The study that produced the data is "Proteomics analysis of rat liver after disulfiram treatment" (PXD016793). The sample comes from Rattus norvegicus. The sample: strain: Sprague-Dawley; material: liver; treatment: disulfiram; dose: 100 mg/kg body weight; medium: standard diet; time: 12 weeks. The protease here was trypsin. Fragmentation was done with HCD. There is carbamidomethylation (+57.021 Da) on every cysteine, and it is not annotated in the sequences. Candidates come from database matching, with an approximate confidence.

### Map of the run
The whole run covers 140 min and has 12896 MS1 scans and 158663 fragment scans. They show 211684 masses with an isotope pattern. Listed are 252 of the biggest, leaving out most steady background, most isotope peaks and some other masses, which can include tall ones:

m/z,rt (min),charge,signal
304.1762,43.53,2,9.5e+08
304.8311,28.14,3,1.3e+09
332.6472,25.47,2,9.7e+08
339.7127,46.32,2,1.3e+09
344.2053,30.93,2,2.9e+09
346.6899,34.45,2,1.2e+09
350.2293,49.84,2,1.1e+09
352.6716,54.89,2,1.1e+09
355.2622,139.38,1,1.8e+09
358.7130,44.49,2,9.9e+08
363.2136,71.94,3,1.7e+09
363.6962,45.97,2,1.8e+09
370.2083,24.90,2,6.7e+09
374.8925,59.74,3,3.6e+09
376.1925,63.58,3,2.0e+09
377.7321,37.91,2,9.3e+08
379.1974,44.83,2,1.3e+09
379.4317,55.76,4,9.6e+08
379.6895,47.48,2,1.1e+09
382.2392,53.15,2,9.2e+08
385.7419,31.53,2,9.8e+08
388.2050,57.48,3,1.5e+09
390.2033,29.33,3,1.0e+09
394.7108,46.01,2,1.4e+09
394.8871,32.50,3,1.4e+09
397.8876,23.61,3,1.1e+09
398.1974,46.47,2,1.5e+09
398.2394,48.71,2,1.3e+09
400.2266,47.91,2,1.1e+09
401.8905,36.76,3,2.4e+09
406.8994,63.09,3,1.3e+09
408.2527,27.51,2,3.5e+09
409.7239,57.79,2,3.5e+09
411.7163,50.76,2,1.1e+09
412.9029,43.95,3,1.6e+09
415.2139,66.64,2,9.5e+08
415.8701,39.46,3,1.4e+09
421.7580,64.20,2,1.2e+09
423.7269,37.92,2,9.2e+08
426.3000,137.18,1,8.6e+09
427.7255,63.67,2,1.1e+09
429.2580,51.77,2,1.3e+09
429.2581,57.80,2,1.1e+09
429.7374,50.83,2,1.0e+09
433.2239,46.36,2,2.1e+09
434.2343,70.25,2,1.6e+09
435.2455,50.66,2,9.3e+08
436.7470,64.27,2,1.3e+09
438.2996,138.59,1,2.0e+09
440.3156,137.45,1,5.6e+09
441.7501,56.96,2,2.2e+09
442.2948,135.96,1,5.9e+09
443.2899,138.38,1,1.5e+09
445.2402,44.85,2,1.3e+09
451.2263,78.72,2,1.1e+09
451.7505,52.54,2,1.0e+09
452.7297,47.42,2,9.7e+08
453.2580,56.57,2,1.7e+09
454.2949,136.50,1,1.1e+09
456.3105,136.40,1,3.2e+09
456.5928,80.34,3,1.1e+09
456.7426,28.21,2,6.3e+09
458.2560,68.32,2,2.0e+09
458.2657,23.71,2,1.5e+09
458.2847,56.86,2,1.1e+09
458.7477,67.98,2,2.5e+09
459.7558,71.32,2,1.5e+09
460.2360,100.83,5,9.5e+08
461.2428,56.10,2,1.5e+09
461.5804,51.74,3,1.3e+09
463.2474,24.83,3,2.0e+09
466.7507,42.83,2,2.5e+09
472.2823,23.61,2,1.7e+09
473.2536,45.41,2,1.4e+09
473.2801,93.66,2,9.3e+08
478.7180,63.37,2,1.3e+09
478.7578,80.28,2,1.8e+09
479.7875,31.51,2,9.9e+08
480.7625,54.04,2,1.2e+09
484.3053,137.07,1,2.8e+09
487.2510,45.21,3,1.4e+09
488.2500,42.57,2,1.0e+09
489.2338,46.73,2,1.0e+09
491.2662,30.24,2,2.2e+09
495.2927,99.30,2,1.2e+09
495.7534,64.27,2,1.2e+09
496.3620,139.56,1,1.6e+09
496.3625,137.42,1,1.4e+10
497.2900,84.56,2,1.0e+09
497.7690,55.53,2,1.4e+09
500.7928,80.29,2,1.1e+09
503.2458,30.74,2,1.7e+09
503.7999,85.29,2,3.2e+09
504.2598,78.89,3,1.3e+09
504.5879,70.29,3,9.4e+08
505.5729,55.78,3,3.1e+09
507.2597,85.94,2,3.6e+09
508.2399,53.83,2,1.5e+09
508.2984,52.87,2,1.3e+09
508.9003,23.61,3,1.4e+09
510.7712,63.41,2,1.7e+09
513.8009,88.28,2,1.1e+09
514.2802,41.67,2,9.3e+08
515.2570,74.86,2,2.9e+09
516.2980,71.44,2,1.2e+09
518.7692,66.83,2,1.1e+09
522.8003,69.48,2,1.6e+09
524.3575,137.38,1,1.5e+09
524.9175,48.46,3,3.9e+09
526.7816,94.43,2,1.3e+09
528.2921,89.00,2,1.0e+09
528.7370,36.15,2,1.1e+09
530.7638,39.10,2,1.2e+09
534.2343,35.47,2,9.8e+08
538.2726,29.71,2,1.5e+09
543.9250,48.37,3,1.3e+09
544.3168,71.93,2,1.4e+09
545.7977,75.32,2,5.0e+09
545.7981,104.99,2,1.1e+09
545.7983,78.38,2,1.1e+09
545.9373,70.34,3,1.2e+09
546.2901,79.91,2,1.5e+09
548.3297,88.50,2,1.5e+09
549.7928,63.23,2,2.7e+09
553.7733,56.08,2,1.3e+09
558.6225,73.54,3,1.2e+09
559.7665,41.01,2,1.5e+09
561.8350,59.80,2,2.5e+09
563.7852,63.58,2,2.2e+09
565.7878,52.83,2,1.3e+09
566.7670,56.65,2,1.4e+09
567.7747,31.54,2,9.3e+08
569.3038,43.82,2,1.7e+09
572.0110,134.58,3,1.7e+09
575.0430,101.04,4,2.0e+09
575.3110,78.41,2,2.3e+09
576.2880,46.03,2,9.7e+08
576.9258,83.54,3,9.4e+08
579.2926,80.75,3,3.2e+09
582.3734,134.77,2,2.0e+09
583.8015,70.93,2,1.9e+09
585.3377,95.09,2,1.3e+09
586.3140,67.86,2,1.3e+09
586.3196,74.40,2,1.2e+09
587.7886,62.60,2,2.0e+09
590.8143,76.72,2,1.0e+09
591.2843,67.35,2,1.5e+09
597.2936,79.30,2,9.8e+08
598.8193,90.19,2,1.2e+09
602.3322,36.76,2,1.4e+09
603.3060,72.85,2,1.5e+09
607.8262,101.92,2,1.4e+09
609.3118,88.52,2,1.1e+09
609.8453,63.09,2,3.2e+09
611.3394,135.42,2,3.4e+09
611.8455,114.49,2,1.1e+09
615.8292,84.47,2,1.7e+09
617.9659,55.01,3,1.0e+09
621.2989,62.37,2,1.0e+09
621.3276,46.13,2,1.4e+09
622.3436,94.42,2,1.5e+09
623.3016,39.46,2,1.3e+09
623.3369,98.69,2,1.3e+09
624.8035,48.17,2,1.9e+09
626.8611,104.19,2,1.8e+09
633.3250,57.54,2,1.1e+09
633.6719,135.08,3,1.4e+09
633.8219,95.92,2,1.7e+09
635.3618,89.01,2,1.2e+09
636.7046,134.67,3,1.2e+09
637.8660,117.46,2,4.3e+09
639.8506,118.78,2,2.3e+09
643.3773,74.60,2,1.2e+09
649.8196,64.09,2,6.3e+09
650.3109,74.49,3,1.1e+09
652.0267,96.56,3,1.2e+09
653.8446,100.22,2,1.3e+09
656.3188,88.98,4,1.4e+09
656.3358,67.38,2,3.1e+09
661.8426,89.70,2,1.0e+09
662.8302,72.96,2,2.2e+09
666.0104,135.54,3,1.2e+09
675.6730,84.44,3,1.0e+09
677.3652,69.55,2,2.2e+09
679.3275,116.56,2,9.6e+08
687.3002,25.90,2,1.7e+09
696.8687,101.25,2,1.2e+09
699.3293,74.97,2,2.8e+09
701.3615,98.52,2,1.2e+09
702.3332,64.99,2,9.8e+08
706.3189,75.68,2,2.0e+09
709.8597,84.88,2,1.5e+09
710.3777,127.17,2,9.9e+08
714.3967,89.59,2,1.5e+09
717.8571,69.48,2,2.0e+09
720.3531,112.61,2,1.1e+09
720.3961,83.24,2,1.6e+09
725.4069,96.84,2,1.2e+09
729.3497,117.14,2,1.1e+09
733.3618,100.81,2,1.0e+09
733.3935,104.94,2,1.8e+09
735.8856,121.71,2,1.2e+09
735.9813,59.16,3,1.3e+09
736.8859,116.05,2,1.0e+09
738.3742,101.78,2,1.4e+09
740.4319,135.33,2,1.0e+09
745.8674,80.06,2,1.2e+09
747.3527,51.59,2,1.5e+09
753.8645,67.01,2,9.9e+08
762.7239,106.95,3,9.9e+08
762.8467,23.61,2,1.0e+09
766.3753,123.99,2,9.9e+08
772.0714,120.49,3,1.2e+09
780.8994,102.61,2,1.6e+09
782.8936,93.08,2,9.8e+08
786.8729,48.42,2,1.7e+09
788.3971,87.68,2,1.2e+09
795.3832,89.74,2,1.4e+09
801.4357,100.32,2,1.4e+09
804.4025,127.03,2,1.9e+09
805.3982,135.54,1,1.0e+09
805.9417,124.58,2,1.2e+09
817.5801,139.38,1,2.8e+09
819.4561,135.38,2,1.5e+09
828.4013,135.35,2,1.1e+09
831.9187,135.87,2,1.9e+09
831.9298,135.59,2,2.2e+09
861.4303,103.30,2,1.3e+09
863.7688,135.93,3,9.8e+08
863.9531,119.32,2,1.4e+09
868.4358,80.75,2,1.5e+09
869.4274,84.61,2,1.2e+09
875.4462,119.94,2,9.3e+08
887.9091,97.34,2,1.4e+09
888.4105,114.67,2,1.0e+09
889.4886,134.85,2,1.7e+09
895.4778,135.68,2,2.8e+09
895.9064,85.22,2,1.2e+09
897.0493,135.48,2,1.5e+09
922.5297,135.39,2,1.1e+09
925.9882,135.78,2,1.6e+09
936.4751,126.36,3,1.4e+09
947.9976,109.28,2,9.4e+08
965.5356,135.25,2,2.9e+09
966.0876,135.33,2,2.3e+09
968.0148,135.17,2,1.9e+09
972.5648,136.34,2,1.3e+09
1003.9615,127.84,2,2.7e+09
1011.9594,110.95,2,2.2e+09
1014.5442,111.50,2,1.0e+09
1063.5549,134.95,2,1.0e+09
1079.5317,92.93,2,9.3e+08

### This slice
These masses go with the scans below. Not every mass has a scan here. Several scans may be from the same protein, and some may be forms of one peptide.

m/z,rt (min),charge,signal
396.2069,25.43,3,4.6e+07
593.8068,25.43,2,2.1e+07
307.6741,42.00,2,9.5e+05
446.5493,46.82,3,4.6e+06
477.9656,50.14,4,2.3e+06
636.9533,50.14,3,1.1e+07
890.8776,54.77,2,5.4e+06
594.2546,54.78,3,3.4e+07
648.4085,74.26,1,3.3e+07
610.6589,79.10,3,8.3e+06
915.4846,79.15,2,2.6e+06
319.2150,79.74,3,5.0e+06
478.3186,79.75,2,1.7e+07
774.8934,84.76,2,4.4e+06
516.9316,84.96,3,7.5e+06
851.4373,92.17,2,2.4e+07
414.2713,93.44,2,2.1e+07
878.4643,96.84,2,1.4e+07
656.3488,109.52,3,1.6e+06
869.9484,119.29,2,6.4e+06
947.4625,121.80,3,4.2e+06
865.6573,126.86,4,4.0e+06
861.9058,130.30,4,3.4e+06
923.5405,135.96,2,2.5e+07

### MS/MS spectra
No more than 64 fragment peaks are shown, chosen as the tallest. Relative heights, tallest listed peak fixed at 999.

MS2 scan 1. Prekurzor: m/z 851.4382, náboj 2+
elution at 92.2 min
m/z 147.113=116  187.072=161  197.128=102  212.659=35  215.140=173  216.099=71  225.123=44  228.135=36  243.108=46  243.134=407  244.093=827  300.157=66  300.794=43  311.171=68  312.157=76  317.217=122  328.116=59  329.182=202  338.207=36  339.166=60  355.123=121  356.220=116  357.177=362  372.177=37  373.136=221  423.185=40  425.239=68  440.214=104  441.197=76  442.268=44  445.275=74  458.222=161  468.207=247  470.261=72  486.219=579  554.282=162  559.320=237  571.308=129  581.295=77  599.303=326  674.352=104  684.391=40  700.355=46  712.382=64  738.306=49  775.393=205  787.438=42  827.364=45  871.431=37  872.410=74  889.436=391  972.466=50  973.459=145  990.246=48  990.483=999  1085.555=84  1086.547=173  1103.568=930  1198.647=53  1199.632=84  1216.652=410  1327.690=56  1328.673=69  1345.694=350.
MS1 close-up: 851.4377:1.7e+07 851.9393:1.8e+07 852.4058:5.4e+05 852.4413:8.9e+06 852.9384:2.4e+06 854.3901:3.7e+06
Peak assignments: 147.113 -> y1; 317.217 -> y3; 445.275 -> y4; 559.320 -> y5; 674.352 -> y6; 775.393 -> y7; 889.436 -> y8; 990.483 -> y9; 1103.568 -> y10; 1216.652 -> y11; 1345.694 -> y12; 244.093 -> b3; 357.177 -> b4; 486.219 -> b5; 599.303 -> b6; 712.382 -> b7; 871.431 -> y8-H2O; 872.410 -> y8-NH3; 972.466 -> y9-H2O; 973.459 -> y9-NH3; 1085.555 -> y10-H2O; 1086.547 -> y10-NH3; 1198.647 -> y11-H2O; 1199.632 -> y11-NH3; 1327.690 -> y12-H2O; 1328.673 -> y12-NH3; 339.166 -> b4-H2O; 468.207 -> b5-H2O; 581.295 -> b6-H2O; 216.099 -> a3; 329.182 -> a4; 458.222 -> a5; 571.308 -> a6; 684.391 -> a7; 187.072 -> int. GE; 197.128 -> int. LT-H2O; 215.140 -> int. LT; 225.123 -> int. EI-H2O; 243.108 -> int. NQ; 243.134 -> int. EI; 300.157 -> int. GEI; 338.207 -> int. IEI-H2O; 356.220 -> int. IEI; 372.177 -> int. EIE; 442.268 -> int. ILTN
ID: GGEIEILTNTDNQGIK - high, 99%
Source protein: IQ motif containing GTPase activating protein 2 (Iqgap2, A0A8I6AM38)

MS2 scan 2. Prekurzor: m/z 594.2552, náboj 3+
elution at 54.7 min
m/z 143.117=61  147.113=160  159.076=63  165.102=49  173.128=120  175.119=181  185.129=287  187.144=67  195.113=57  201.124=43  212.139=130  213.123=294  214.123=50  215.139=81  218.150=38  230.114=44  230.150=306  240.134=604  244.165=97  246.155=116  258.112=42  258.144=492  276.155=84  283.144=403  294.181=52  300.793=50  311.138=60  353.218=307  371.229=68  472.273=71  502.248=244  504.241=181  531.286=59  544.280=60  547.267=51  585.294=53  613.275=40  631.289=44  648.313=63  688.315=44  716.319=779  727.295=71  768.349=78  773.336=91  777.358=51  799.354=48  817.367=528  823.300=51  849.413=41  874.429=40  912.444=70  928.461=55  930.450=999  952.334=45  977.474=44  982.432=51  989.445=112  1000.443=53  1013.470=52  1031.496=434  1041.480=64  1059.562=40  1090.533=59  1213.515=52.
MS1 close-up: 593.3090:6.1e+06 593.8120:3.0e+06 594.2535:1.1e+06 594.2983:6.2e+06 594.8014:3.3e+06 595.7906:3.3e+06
Peak assignments: 147.113 -> y1; 276.155 -> y2; 502.248 -> y4; 631.289 -> y5; 768.349 -> y6; 982.432 -> y8; 1213.515 -> y10; 311.138 -> b2; 258.144 -> y2-H2O; 613.275 -> y5-H2O; 849.413 -> y7-H2O; 727.295 -> y12-NH3 2+; 283.144 -> a2
ID: YFQEACDVHEPEEK - high, 99%
Source protein: IQ motif containing GTPase activating protein 2 (Iqgap2, A0A8I6AM38)

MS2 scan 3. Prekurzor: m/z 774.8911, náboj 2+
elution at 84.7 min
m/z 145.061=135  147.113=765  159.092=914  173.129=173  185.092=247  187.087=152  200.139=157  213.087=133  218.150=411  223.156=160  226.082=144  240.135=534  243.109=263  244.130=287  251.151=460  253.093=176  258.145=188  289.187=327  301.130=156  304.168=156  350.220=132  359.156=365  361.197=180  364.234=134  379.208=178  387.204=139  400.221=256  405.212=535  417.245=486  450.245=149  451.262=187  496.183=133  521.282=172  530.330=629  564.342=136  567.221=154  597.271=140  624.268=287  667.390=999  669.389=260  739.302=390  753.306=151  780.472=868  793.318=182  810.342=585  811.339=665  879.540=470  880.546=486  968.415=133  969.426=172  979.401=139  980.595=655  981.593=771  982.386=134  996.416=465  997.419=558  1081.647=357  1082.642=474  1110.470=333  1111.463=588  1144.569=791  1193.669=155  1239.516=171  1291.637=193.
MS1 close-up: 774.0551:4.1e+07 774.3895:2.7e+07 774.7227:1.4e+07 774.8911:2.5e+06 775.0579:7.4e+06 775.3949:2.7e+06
Peak assignments: 147.113 -> y1; 1144.569 -> y10; 1291.637 -> y11; 258.145 -> b2; 405.212 -> b3; 240.135 -> b2-H2O; 387.204 -> b3-H2O
ID: EKFPDATEEELLK - fairly high, 90%
Source protein: IQ motif containing GTPase activating protein 2 (Iqgap2, A0A8I6AM38)

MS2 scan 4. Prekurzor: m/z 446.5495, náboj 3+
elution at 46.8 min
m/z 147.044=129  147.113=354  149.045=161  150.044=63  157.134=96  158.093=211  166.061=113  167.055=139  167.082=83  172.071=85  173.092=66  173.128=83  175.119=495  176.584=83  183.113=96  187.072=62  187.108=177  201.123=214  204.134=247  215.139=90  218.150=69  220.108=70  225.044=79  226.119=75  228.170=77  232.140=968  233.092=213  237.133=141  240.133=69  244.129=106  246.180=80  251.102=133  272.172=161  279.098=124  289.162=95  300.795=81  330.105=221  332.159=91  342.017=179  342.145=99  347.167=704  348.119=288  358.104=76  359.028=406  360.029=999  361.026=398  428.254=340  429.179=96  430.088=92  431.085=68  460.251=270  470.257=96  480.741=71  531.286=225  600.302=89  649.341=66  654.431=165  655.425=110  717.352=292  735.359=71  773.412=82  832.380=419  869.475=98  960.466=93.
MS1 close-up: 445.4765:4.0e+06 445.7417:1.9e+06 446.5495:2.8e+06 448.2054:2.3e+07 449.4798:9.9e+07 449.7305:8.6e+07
Peak assignments: 175.119 -> y1; 232.140 -> y2; 347.167 -> y3; 460.251 -> y4; 531.286 -> y5; 717.352 -> y7; 832.380 -> y8; 960.466 -> y9; 480.741 -> y9 2+; 279.098 -> b2; 158.093 -> y1-NH3; 251.102 -> a2
ID: YDVKDGEAIDGR - high, 99%
Source protein: IQ motif containing GTPase activating protein 2 (Iqgap2, A0A8I6AM38)

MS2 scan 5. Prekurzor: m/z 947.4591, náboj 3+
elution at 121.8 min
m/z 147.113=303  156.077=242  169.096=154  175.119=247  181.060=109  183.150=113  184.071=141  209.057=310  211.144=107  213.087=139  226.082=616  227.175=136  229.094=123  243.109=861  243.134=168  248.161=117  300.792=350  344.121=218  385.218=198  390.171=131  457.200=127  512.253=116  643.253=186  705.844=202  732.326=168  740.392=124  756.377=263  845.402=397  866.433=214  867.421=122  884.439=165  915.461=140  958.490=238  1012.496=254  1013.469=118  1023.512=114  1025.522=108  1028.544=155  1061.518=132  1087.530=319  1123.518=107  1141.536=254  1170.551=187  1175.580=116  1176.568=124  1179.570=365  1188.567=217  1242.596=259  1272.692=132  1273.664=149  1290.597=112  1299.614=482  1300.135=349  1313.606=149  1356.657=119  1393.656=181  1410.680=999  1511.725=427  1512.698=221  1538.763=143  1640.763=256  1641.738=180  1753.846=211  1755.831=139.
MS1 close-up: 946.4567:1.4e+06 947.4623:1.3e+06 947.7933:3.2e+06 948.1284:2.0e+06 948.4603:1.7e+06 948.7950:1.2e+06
Peak assignments: 147.113 -> y1; 248.161 -> y2; 385.218 -> y3; 756.377 -> y6; 884.439 -> y7; 1012.496 -> y8; 1141.536 -> y9; 1242.596 -> y10; 1313.606 -> y11; 1410.680 -> y12; 705.844 -> y12 2+; 1511.725 -> y13; 1640.763 -> y14; 1753.846 -> y15; 1299.614 -> y23 2+; 243.109 -> b2; 1087.530 -> b10; 866.433 -> y7-H2O; 867.421 -> y7-NH3; 1123.518 -> y9-H2O; 1393.656 -> y12-NH3; 1170.551 -> y20-NH3 2+; 1290.597 -> y23-H2O 2+; 226.082 -> b2-NH3; 1023.512 -> b10-CH4SO; 169.096 -> int. PA; 227.175 -> int. IL; 243.134 -> int. EI; 390.171 -> int. LM[Oxidation]E
ID: NQPGSTLM[Oxidation]EILETPATEQQELEHTK - high, 99%
Source protein: IQ motif containing GTPase activating protein 2 (Iqgap2, A0A8I6AM38)

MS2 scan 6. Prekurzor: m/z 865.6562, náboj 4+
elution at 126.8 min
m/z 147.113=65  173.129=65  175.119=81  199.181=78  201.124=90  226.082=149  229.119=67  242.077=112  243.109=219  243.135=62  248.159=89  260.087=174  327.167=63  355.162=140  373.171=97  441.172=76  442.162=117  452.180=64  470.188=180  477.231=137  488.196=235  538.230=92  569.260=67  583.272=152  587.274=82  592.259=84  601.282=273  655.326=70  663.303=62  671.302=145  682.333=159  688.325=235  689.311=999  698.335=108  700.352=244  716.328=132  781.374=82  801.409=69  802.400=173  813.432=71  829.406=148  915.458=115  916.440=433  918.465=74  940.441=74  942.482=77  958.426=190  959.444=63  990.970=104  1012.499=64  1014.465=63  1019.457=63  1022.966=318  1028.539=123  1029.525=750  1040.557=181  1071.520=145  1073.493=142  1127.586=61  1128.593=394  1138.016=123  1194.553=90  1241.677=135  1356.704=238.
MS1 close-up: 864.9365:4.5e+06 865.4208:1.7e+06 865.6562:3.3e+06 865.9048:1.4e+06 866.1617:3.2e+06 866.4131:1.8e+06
Peak assignments: 175.119 -> y1; 538.230 -> y4; 1019.457 -> y8; 1022.966 -> y17 2+; 1073.493 -> y18 2+; 1138.016 -> y19 2+; 1194.553 -> y20 2+; 243.109 -> b2; 958.426 -> b9; 1071.520 -> b10; 990.970 -> y17-CH4SO 2+; 226.082 -> b2-NH3
ID: NQPGSTLMEILETPATEQQELEHTKDM[Oxidation]ESR as its M+1 isotope - fairly high, 90%
Source protein: IQ motif containing GTPase activating protein 2 (Iqgap2, A0A8I6AM38)

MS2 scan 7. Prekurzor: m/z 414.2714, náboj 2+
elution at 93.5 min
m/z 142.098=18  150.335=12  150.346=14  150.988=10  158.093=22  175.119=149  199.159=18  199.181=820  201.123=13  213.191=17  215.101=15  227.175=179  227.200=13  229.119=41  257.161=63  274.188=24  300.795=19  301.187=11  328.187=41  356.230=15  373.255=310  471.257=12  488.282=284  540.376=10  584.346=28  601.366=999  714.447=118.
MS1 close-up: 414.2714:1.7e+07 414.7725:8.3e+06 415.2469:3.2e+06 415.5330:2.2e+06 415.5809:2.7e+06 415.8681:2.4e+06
Peak assignments: 175.119 -> y1; 274.188 -> y2; 373.255 -> y3; 488.282 -> y4; 601.366 -> y5; 301.187 -> y5 2+; 714.447 -> y6; 227.175 -> b2; 158.093 -> y1-NH3; 257.161 -> y2-NH3; 356.230 -> y3-NH3; 471.257 -> y4-NH3; 584.346 -> y5-NH3; 199.181 -> a2; 201.123 -> int. ID-CO; 215.101 -> int. DV; 229.119 -> int. ID; 328.187 -> int. IDV
ID: LIIDVVR - high, 99%
Source protein: IQ motif containing GTPase activating protein 2 (Iqgap2, A0A8I6AM38)

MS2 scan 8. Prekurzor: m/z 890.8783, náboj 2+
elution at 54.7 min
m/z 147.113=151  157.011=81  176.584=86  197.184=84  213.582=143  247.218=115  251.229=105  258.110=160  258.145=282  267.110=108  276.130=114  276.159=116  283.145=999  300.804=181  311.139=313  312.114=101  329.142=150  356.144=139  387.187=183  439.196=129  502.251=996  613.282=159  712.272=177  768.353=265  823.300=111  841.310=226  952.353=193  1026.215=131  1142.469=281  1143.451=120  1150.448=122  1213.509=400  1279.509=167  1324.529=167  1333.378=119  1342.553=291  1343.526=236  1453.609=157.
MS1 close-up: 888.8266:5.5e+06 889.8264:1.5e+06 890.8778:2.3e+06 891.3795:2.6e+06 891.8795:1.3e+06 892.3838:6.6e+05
Same neutral mass as scan 2, in a different charge state and at about the same time. Recurring here: that scan's b2, y1, y2, y4, y6 and y10.
Peak assignments: 147.113 -> y1; 276.159 -> y2; 502.251 -> y4; 768.353 -> y6; 1142.469 -> y9; 1213.509 -> y10; 1342.553 -> y11; 311.139 -> b2; 439.196 -> b3; 1150.448 -> b9; 1279.509 -> b10; 258.145 -> y2-H2O; 387.187 -> y3-H2O; 613.282 -> y5-H2O; 1324.529 -> y11-H2O; 1453.609 -> y12-NH3; 283.145 -> a2; 258.110 -> int. QE; 267.110 -> int. HE; 356.144 -> int. EPE
ID: YFQEACDVHEPEEK - high, 99%
Source protein: IQ motif containing GTPase activating protein 2 (Iqgap2, A0A8I6AM38)

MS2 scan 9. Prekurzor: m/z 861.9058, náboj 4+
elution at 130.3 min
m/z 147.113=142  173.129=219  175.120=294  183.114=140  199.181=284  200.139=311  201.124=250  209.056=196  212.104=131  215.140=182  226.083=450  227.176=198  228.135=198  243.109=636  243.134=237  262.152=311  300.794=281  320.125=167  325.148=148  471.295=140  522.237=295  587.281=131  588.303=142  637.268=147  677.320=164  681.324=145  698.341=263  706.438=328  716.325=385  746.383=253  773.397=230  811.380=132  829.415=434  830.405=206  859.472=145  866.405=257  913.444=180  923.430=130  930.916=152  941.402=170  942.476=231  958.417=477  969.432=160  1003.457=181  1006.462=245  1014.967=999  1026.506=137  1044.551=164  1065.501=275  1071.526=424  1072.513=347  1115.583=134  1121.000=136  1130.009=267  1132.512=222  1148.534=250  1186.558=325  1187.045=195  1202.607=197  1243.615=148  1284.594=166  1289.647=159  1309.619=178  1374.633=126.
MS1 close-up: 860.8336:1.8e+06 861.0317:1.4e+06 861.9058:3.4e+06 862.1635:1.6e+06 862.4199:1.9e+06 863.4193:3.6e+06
Peak assignments: 175.120 -> y1; 262.152 -> y2; 522.237 -> y4; 637.268 -> y5; 866.405 -> y7; 1003.457 -> y8; 1132.512 -> y9; 1374.633 -> y11; 930.916 -> y15 2+; 1014.967 -> y17 2+; 1065.501 -> y18 2+; 1130.009 -> y19 2+; 1186.558 -> y20 2+; 243.109 -> b2; 698.341 -> b7; 958.417 -> b9; 1071.526 -> b10; 1006.462 -> y17-NH3 2+; 1121.000 -> y19-H2O 2+; 226.083 -> b2-NH3; 681.324 -> b7-NH3; 811.380 -> b8-H2O; 941.402 -> b9-NH3; 199.181 -> int. IL-CO; 215.140 -> int. TL; 227.176 -> int. IL; 243.134 -> int. EI
ID: NQPGSTLMEILETPATEQQELEHTKDMESR as its M+2 isotope - high, 98%
Source protein: IQ motif containing GTPase activating protein 2 (Iqgap2, A0A8I6AM38)

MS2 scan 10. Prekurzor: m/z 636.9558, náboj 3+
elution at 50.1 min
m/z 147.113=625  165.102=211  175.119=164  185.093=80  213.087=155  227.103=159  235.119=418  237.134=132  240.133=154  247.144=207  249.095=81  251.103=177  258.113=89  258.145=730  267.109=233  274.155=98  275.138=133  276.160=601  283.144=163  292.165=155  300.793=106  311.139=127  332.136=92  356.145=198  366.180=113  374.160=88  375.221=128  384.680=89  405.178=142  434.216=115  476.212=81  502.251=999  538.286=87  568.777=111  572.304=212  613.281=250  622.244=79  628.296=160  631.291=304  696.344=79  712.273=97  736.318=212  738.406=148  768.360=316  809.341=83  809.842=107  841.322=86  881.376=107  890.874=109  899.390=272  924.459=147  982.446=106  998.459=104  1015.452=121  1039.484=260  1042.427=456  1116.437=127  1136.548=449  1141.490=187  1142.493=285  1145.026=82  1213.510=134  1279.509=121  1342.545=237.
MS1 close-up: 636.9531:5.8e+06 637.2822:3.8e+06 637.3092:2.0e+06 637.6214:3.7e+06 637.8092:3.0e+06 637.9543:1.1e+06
Against scan 2, the neutral mass is about 128.10 Da heavier. The peaks in common include scan 2's y1, y2, y4, y5, y6, y8 and y10.
Peak assignments: 147.113 -> y1; 276.160 -> y2; 502.251 -> y4; 631.291 -> y5; 768.360 -> y6; 384.680 -> y6 2+; 434.216 -> y7 2+; 982.446 -> y8; 1142.493 -> y9; 1213.510 -> y10; 1342.545 -> y11; 809.341 -> y13 2+; 890.874 -> y14 2+; 292.165 -> b2; 696.344 -> b5; 1042.427 -> b8; 1141.490 -> b9; 258.145 -> y2-H2O; 613.281 -> y5-H2O; 274.155 -> b2-H2O; 275.138 -> b2-NH3; 227.103 -> int. EP; 237.134 -> int. VH; 267.109 -> int. HE; 283.144 -> int. YF-CO; 311.139 -> int. YF; 356.145 -> int. EPE; 366.180 -> int. VHE; 405.178 -> int. FQE; 476.212 -> int. FQEA; 809.842 -> y13 2+ isotope
ID: KYFQEACDVHEPEEK - high, 99%
Source protein: IQ motif containing GTPase activating protein 2 (Iqgap2, A0A8I6AM38)
Another precursor seems to contribute: HPDADSLYVEK, 2+, precursor 637.31. Ions: 235.119 -> b2; 375.221 -> y3; 538.286 -> y4; 738.406 -> y6; 899.390 -> b8; 998.459 -> b9; 1136.548 -> y10

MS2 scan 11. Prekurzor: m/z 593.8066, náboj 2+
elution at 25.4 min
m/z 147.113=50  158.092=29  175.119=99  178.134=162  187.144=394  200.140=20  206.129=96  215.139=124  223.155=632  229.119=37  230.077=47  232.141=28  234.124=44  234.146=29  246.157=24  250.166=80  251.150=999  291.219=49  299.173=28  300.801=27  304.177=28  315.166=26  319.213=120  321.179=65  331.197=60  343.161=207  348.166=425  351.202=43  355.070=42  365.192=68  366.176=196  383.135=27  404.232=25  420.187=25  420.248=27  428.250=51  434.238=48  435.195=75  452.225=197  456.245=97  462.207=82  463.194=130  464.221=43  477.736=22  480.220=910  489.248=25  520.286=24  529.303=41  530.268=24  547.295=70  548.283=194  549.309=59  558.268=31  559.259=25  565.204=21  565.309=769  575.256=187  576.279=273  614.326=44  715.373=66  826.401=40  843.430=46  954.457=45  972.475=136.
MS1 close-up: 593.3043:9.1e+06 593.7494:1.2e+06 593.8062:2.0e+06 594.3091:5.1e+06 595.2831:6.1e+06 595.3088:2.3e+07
Peak assignments: 147.113 -> y1; 234.146 -> y2; 321.179 -> y3; 420.248 -> y4; 614.326 -> y6; 715.373 -> y7; 843.430 -> y8; 972.475 -> y9; 215.139 -> b2; 826.401 -> y8-NH3; 954.457 -> y9-H2O; 477.736 -> y9-H2O 2+; 187.144 -> a2
ID: TLEQTGHVSSK - fairly high, 90%
Source protein: IQ motif containing GTPase activating protein 2 (Iqgap2, A0A8I6AM38)

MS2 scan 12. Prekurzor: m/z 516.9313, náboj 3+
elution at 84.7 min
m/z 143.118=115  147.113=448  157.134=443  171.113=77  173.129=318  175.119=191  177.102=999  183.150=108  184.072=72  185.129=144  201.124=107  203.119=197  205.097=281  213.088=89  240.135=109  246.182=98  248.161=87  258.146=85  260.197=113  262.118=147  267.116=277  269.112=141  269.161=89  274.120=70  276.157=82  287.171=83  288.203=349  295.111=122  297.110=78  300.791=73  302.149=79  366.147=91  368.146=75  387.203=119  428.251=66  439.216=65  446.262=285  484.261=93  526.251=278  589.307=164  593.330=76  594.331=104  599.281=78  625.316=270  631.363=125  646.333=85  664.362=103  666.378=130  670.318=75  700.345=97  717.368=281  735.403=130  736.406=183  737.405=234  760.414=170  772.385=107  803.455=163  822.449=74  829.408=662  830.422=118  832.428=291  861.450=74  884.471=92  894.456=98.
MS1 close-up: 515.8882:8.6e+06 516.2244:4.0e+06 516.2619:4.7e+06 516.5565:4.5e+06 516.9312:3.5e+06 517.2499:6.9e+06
Peak assignments: 147.113 -> y1; 260.197 -> y2; 631.363 -> y5; 760.414 -> y6; 861.450 -> y7; 646.333 -> y11 2+; 258.146 -> b2; 240.135 -> b2-H2O; 387.203 -> b3-H2O; 484.261 -> b4-H2O; 599.281 -> b5-H2O; 670.318 -> b6-H2O
ID: EKFPDATEEELLK - fairly high, 90%
Source protein: IQ motif containing GTPase activating protein 2 (Iqgap2, A0A8I6AM38)

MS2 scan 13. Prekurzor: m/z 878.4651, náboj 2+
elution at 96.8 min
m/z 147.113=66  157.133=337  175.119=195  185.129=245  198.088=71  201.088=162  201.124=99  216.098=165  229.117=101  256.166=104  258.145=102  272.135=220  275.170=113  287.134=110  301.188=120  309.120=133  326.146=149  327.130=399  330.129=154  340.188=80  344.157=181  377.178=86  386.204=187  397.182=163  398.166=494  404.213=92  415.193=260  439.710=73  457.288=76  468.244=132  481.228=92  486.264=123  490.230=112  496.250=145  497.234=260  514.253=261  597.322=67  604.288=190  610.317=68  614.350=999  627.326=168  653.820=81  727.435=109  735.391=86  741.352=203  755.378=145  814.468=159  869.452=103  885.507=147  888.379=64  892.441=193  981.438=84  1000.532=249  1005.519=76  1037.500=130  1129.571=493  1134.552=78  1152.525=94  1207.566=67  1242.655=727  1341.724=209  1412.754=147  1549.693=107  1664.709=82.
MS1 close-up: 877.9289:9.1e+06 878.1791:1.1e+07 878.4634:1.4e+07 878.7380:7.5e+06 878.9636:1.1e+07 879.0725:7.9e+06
Peak assignments: 147.113 -> y1; 275.170 -> y2; 404.213 -> y3; 614.350 -> y5; 727.435 -> y6; 814.468 -> y7; 885.507 -> y8; 1000.532 -> y9; 1129.571 -> y10; 1242.655 -> y11; 1341.724 -> y12; 1412.754 -> y13; 216.098 -> b2; 344.157 -> b3; 415.193 -> b4; 258.145 -> y2-NH3; 386.204 -> y3-H2O; 597.322 -> y5-NH3; 198.088 -> b2-H2O; 326.146 -> b3-H2O; 327.130 -> b3-NH3; 397.182 -> b4-H2O; 398.166 -> b4-NH3; 496.250 -> b5-H2O; 497.234 -> b5-NH3; 610.317 -> b6-NH3; 869.452 -> p-H2O 2+; 201.124 -> int. SL; 287.134 -> int. SQA; 340.188 -> int. PLE; 468.244 -> int. PLEQ
ID: QSQAVIEDASLPLEQK - fairly high, 90%
Source protein: IQ motif containing GTPase activating protein 2 (Iqgap2, A0A8I6AM38)
Another precursor seems to contribute: ALAEEVEVQDGPNEDGNMFMRPGK, 3+, precursor 878.40. Ions: 185.129 -> b2; 256.166 -> b3; 301.188 -> y3; 457.288 -> y4; 514.253 -> b5; 735.391 -> y6; 1037.500 -> y9; 1152.525 -> y10; 1549.693 -> y14; 1664.709 -> y15

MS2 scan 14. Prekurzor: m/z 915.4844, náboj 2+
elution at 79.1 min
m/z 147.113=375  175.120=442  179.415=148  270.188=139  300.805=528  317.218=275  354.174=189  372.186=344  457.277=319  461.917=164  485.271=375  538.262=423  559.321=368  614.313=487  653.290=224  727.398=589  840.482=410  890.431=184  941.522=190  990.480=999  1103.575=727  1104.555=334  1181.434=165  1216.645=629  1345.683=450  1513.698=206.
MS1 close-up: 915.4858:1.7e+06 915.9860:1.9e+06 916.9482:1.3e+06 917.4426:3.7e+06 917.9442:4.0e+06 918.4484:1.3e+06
Against scan 1, the neutral mass is about 128.09 Da heavier. The peaks in common include that scan's y1, y3, y5, y9, y10, y11 and y12. Shifted by that mass: that scan's b3 to 372.186 (b4 here), b4 to 485.271 (b5 here), b5 to 614.313 (b6 here), b6 to 727.398 (b7 here), b7 to 840.482 (b8 here).
Peak assignments: 147.113 -> y1; 317.218 -> y3; 559.321 -> y5; 990.480 -> y9; 1103.575 -> y10; 1216.645 -> y11; 1345.683 -> y12; 372.186 -> b4; 485.271 -> b5; 614.313 -> b6; 727.398 -> b7; 840.482 -> b8; 941.522 -> b9; 354.174 -> b4-H2O; 457.277 -> a5
ID: KGGEIEILTNTDNQGIK - high, 99%
Source protein: IQ motif containing GTPase activating protein 2 (Iqgap2, A0A8I6AM38)

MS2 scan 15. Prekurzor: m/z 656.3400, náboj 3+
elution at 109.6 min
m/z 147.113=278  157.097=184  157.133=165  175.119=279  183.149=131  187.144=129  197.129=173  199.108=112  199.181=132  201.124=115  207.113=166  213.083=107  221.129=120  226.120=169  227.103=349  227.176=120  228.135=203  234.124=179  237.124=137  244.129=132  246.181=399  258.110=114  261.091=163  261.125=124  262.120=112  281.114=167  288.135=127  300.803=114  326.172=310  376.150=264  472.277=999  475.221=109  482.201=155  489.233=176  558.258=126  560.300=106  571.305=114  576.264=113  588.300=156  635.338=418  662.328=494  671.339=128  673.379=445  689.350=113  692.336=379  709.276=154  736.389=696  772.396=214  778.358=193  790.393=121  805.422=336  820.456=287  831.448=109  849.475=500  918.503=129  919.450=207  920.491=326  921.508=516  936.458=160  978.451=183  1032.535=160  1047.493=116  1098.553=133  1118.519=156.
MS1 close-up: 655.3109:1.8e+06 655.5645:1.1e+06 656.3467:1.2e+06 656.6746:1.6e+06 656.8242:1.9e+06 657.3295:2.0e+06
Peak assignments: 147.113 -> y1; 246.181 -> y2; 472.277 -> y4; 635.338 -> y5; 736.389 -> y6; 849.475 -> y7; 920.491 -> y8; 489.233 -> b4; 588.300 -> b5; 689.350 -> b6; 790.393 -> b7; 919.450 -> b8; 1047.493 -> b9; 1118.519 -> b10; 831.448 -> y7-H2O; 671.339 -> b6-H2O; 772.396 -> b7-H2O; 183.149 -> a2; 326.172 -> int. PEV; 376.150 -> int. PYD; 475.221 -> int. PYDV; 576.264 -> int. PYDVT
ID: LPYDVTTEQALTYPEVK - high, 99%
Source protein: IQ motif containing GTPase activating protein 2 (Iqgap2, A0A8I6AM38)

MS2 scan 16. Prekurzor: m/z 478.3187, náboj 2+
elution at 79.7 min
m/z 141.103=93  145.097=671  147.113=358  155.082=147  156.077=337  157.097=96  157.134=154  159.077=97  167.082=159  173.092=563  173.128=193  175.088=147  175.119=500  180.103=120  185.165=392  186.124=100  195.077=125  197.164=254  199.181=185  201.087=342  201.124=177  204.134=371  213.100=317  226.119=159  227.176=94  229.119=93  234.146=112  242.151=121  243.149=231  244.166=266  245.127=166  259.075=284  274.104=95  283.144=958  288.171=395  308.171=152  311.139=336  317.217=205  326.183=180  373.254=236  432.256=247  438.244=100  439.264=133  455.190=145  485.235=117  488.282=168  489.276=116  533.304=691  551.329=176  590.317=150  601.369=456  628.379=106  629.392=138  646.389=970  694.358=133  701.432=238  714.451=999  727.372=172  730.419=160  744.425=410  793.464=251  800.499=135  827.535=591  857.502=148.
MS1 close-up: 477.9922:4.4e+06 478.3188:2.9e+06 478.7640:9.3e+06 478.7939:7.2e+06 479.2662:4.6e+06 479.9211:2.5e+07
Against scan 7, this peptide measures about 128.09 Da heavier. Shared peaks include scan 7's y1, y3, y4, y5 and y6.
Peak assignments: 175.119 -> y1; 373.254 -> y3; 488.282 -> y4; 601.369 -> y5; 714.451 -> y6; 827.535 -> y7
ID: KLIIDVVR - high, 99%
Source protein: IQ motif containing GTPase activating protein 2 (Iqgap2, A0A8I6AM38)

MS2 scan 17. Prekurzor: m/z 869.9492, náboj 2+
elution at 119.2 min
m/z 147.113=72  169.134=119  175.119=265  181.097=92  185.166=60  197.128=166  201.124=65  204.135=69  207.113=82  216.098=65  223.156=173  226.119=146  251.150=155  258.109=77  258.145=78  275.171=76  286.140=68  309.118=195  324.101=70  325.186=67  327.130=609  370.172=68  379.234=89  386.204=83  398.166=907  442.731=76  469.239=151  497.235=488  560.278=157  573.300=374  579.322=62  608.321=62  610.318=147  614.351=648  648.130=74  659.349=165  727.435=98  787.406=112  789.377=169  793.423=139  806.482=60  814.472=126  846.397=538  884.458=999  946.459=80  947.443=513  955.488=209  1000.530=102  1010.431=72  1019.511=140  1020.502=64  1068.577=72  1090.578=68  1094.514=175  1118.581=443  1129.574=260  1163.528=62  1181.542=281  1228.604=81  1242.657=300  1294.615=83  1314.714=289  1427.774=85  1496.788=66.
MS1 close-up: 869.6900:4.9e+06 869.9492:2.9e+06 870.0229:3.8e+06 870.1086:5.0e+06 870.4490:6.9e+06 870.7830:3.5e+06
Relative to scan 13, the neutral mass is about 17.03 Da lighter. The peaks in common include that scan's y1, y2, y5, y6, y7, y9, y10 and y11. Shifted by that mass: that scan's b3 to 327.130, b4 to 398.166.
Peak assignments: 147.113 -> y1; 275.171 -> y2; 614.351 -> y5; 727.435 -> y6; 814.472 -> y7; 1000.530 -> y9; 1129.574 -> y10; 1242.657 -> y11; 327.130 -> b3; 398.166 -> b4; 497.235 -> b5; 610.318 -> b6; 258.145 -> y2-NH3; 386.204 -> y3-H2O; 309.118 -> b3-H2O; 370.172 -> a4; 469.239 -> a5
ID: [Gln->pyro-Glu]-QSQAVIEDASLPLEQK - high, 99%
Source protein: IQ motif containing GTPase activating protein 2 (Iqgap2, A0A8I6AM38)

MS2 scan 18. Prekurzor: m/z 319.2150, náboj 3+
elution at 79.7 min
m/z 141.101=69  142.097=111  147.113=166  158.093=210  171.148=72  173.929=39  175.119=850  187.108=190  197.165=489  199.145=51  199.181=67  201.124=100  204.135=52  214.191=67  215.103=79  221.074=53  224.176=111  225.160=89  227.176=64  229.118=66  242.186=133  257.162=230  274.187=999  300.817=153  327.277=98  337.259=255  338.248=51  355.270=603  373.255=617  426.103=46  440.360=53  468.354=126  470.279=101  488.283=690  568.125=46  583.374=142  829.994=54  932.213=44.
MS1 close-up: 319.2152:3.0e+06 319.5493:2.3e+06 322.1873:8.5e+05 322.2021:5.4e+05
Same neutral mass as scan 16, in a different charge state and at about the same time. Recurring here: that scan's y1, y3 and y4.
Peak assignments: 175.119 -> y1; 274.187 -> y2; 373.255 -> y3; 488.283 -> y4; 242.186 -> b2; 355.270 -> b3; 468.354 -> b4; 158.093 -> y1-NH3; 257.162 -> y2-NH3; 224.176 -> b2-H2O; 225.160 -> b2-NH3; 337.259 -> b3-H2O; 214.191 -> a2; 327.277 -> a3; 440.360 -> a4; 171.148 -> int. VV-CO; 187.108 -> int. DV-CO; 199.145 -> int. VV; 199.181 -> int. LI-CO; 201.124 -> int. ID-CO; 215.103 -> int. DV; 227.176 -> int. LI; 229.118 -> int. ID
ID: KLIIDVVR - high, 99%
Source protein: IQ motif containing GTPase activating protein 2 (Iqgap2, A0A8I6AM38)

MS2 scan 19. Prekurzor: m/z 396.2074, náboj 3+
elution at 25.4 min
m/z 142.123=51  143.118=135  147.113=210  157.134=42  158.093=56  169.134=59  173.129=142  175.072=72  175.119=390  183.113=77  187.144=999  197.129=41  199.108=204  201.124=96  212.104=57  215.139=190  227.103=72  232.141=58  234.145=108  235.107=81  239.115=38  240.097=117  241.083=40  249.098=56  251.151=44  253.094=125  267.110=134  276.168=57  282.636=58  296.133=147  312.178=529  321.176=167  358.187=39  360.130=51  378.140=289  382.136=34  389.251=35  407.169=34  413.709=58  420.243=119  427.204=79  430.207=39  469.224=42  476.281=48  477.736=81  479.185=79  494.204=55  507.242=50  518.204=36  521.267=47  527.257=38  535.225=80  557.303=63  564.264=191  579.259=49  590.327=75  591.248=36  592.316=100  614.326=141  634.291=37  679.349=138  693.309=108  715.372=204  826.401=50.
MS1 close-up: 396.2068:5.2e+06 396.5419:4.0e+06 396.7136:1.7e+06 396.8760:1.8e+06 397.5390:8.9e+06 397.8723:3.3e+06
The same neutral mass as scan 11, in a different charge state and at about the same time. The peaks in common include that scan's b2, y1, y2, y3, y4, y6 and y7.
Peak assignments: 147.113 -> y1; 234.145 -> y2; 321.176 -> y3; 420.243 -> y4; 557.303 -> y5; 614.326 -> y6; 715.372 -> y7; 358.187 -> y7 2+; 215.139 -> b2; 826.401 -> y8-NH3; 413.709 -> y8-NH3 2+; 477.736 -> y9-H2O 2+; 197.129 -> b2-H2O; 187.144 -> a2; 296.133 -> int. TGH
ID: TLEQTGHVSSK - high, 99%
Source protein: IQ motif containing GTPase activating protein 2 (Iqgap2, A0A8I6AM38)

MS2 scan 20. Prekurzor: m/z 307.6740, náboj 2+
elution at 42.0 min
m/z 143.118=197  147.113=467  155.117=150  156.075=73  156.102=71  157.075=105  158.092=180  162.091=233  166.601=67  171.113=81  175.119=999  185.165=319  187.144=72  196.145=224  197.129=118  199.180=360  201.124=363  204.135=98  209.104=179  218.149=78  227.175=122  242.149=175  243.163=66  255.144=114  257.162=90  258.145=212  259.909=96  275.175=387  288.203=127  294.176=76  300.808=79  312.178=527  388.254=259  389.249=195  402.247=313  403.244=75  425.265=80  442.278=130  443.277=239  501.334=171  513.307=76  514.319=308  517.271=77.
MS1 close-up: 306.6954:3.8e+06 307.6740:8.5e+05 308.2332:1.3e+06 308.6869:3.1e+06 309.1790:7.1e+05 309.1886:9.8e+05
Peak assignments: none
ID: no confident match

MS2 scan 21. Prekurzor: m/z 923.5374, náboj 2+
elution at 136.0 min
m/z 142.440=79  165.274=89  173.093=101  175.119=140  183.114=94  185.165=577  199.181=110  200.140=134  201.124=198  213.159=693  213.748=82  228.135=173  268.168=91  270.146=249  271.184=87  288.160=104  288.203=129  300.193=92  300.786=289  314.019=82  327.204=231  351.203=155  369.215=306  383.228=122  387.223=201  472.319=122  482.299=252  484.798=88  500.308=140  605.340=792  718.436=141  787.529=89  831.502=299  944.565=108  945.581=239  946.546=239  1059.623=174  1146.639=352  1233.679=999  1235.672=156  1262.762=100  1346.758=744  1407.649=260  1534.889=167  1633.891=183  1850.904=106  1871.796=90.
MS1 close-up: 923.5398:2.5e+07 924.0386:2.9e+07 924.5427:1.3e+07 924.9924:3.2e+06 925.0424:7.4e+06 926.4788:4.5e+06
Peak assignments: 175.119 -> y1; 288.203 -> y2; 605.340 -> y5; 718.436 -> y6; 831.502 -> y7; 946.546 -> y8; 1059.623 -> y9; 1146.639 -> y10; 1233.679 -> y11; 1346.758 -> y12; 1633.891 -> y15; 213.159 -> b2; 300.193 -> b3; 387.223 -> b4; 500.308 -> b5; 369.215 -> b4-H2O; 482.299 -> b5-H2O; 185.165 -> a2; 183.114 -> int. LS-H2O; 201.124 -> int. LS
ID: VLSSIISSLDLLPYGLR - high, 99%
Source protein: IQ motif containing GTPase activating protein 2 (Iqgap2, A0A8I6AM38)

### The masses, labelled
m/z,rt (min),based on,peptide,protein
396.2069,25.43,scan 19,TLEQTGHVSSK,Iqgap2
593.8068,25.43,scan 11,TLEQTGHVSSK,Iqgap2
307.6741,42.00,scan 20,unlabelled,-
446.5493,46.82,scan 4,YDVKDGEAIDGR,Iqgap2
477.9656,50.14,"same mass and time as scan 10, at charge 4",KYFQEACDVHEPEEK,Iqgap2
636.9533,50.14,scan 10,KYFQEACDVHEPEEK,Iqgap2
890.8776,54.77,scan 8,YFQEACDVHEPEEK,Iqgap2
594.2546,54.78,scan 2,YFQEACDVHEPEEK,Iqgap2
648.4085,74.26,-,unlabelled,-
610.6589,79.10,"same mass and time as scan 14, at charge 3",KGGEIEILTNTDNQGIK,Iqgap2
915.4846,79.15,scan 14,KGGEIEILTNTDNQGIK,Iqgap2
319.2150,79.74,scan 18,KLIIDVVR,Iqgap2
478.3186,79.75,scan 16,KLIIDVVR,Iqgap2
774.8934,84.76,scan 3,EKFPDATEEELLK,Iqgap2
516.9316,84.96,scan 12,EKFPDATEEELLK,Iqgap2
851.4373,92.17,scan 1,GGEIEILTNTDNQGIK,Iqgap2
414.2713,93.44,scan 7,LIIDVVR,Iqgap2
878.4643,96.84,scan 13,QSQAVIEDASLPLEQK,Iqgap2
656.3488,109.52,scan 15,LPYDVTTEQALTYPEVK,Iqgap2
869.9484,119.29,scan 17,[Gln->pyro-Glu]-QSQAVIEDASLPLEQK,Iqgap2
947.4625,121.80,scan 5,NQPGSTLM[Oxidation]EILETPATEQQELEHTK,Iqgap2
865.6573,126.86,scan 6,NQPGSTLMEILETPATEQQELEHTKDM[Oxidation]ESR as its M+1 isotope,Iqgap2
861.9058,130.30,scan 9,NQPGSTLMEILETPATEQQELEHTKDMESR as its M+2 isotope,Iqgap2
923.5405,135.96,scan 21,VLSSIISSLDLLPYGLR,Iqgap2

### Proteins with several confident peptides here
- Scans 1, 2, 3, 4, 5, 6, 7, 8, 9, 10, 11, 12, 13, 14, 15, 16, 17, 18, 19 and 21: 14 peptides of IQ motif containing GTPase activating protein 2 (Iqgap2, A0A8I6AM38). These scans cover residues 856-872, 1025-1041, 1058-1074, 1086-1098, 1177-1191, 1286-1297, 1305-1342, 1355-1370 and 1380-1390 of its 1575 residues.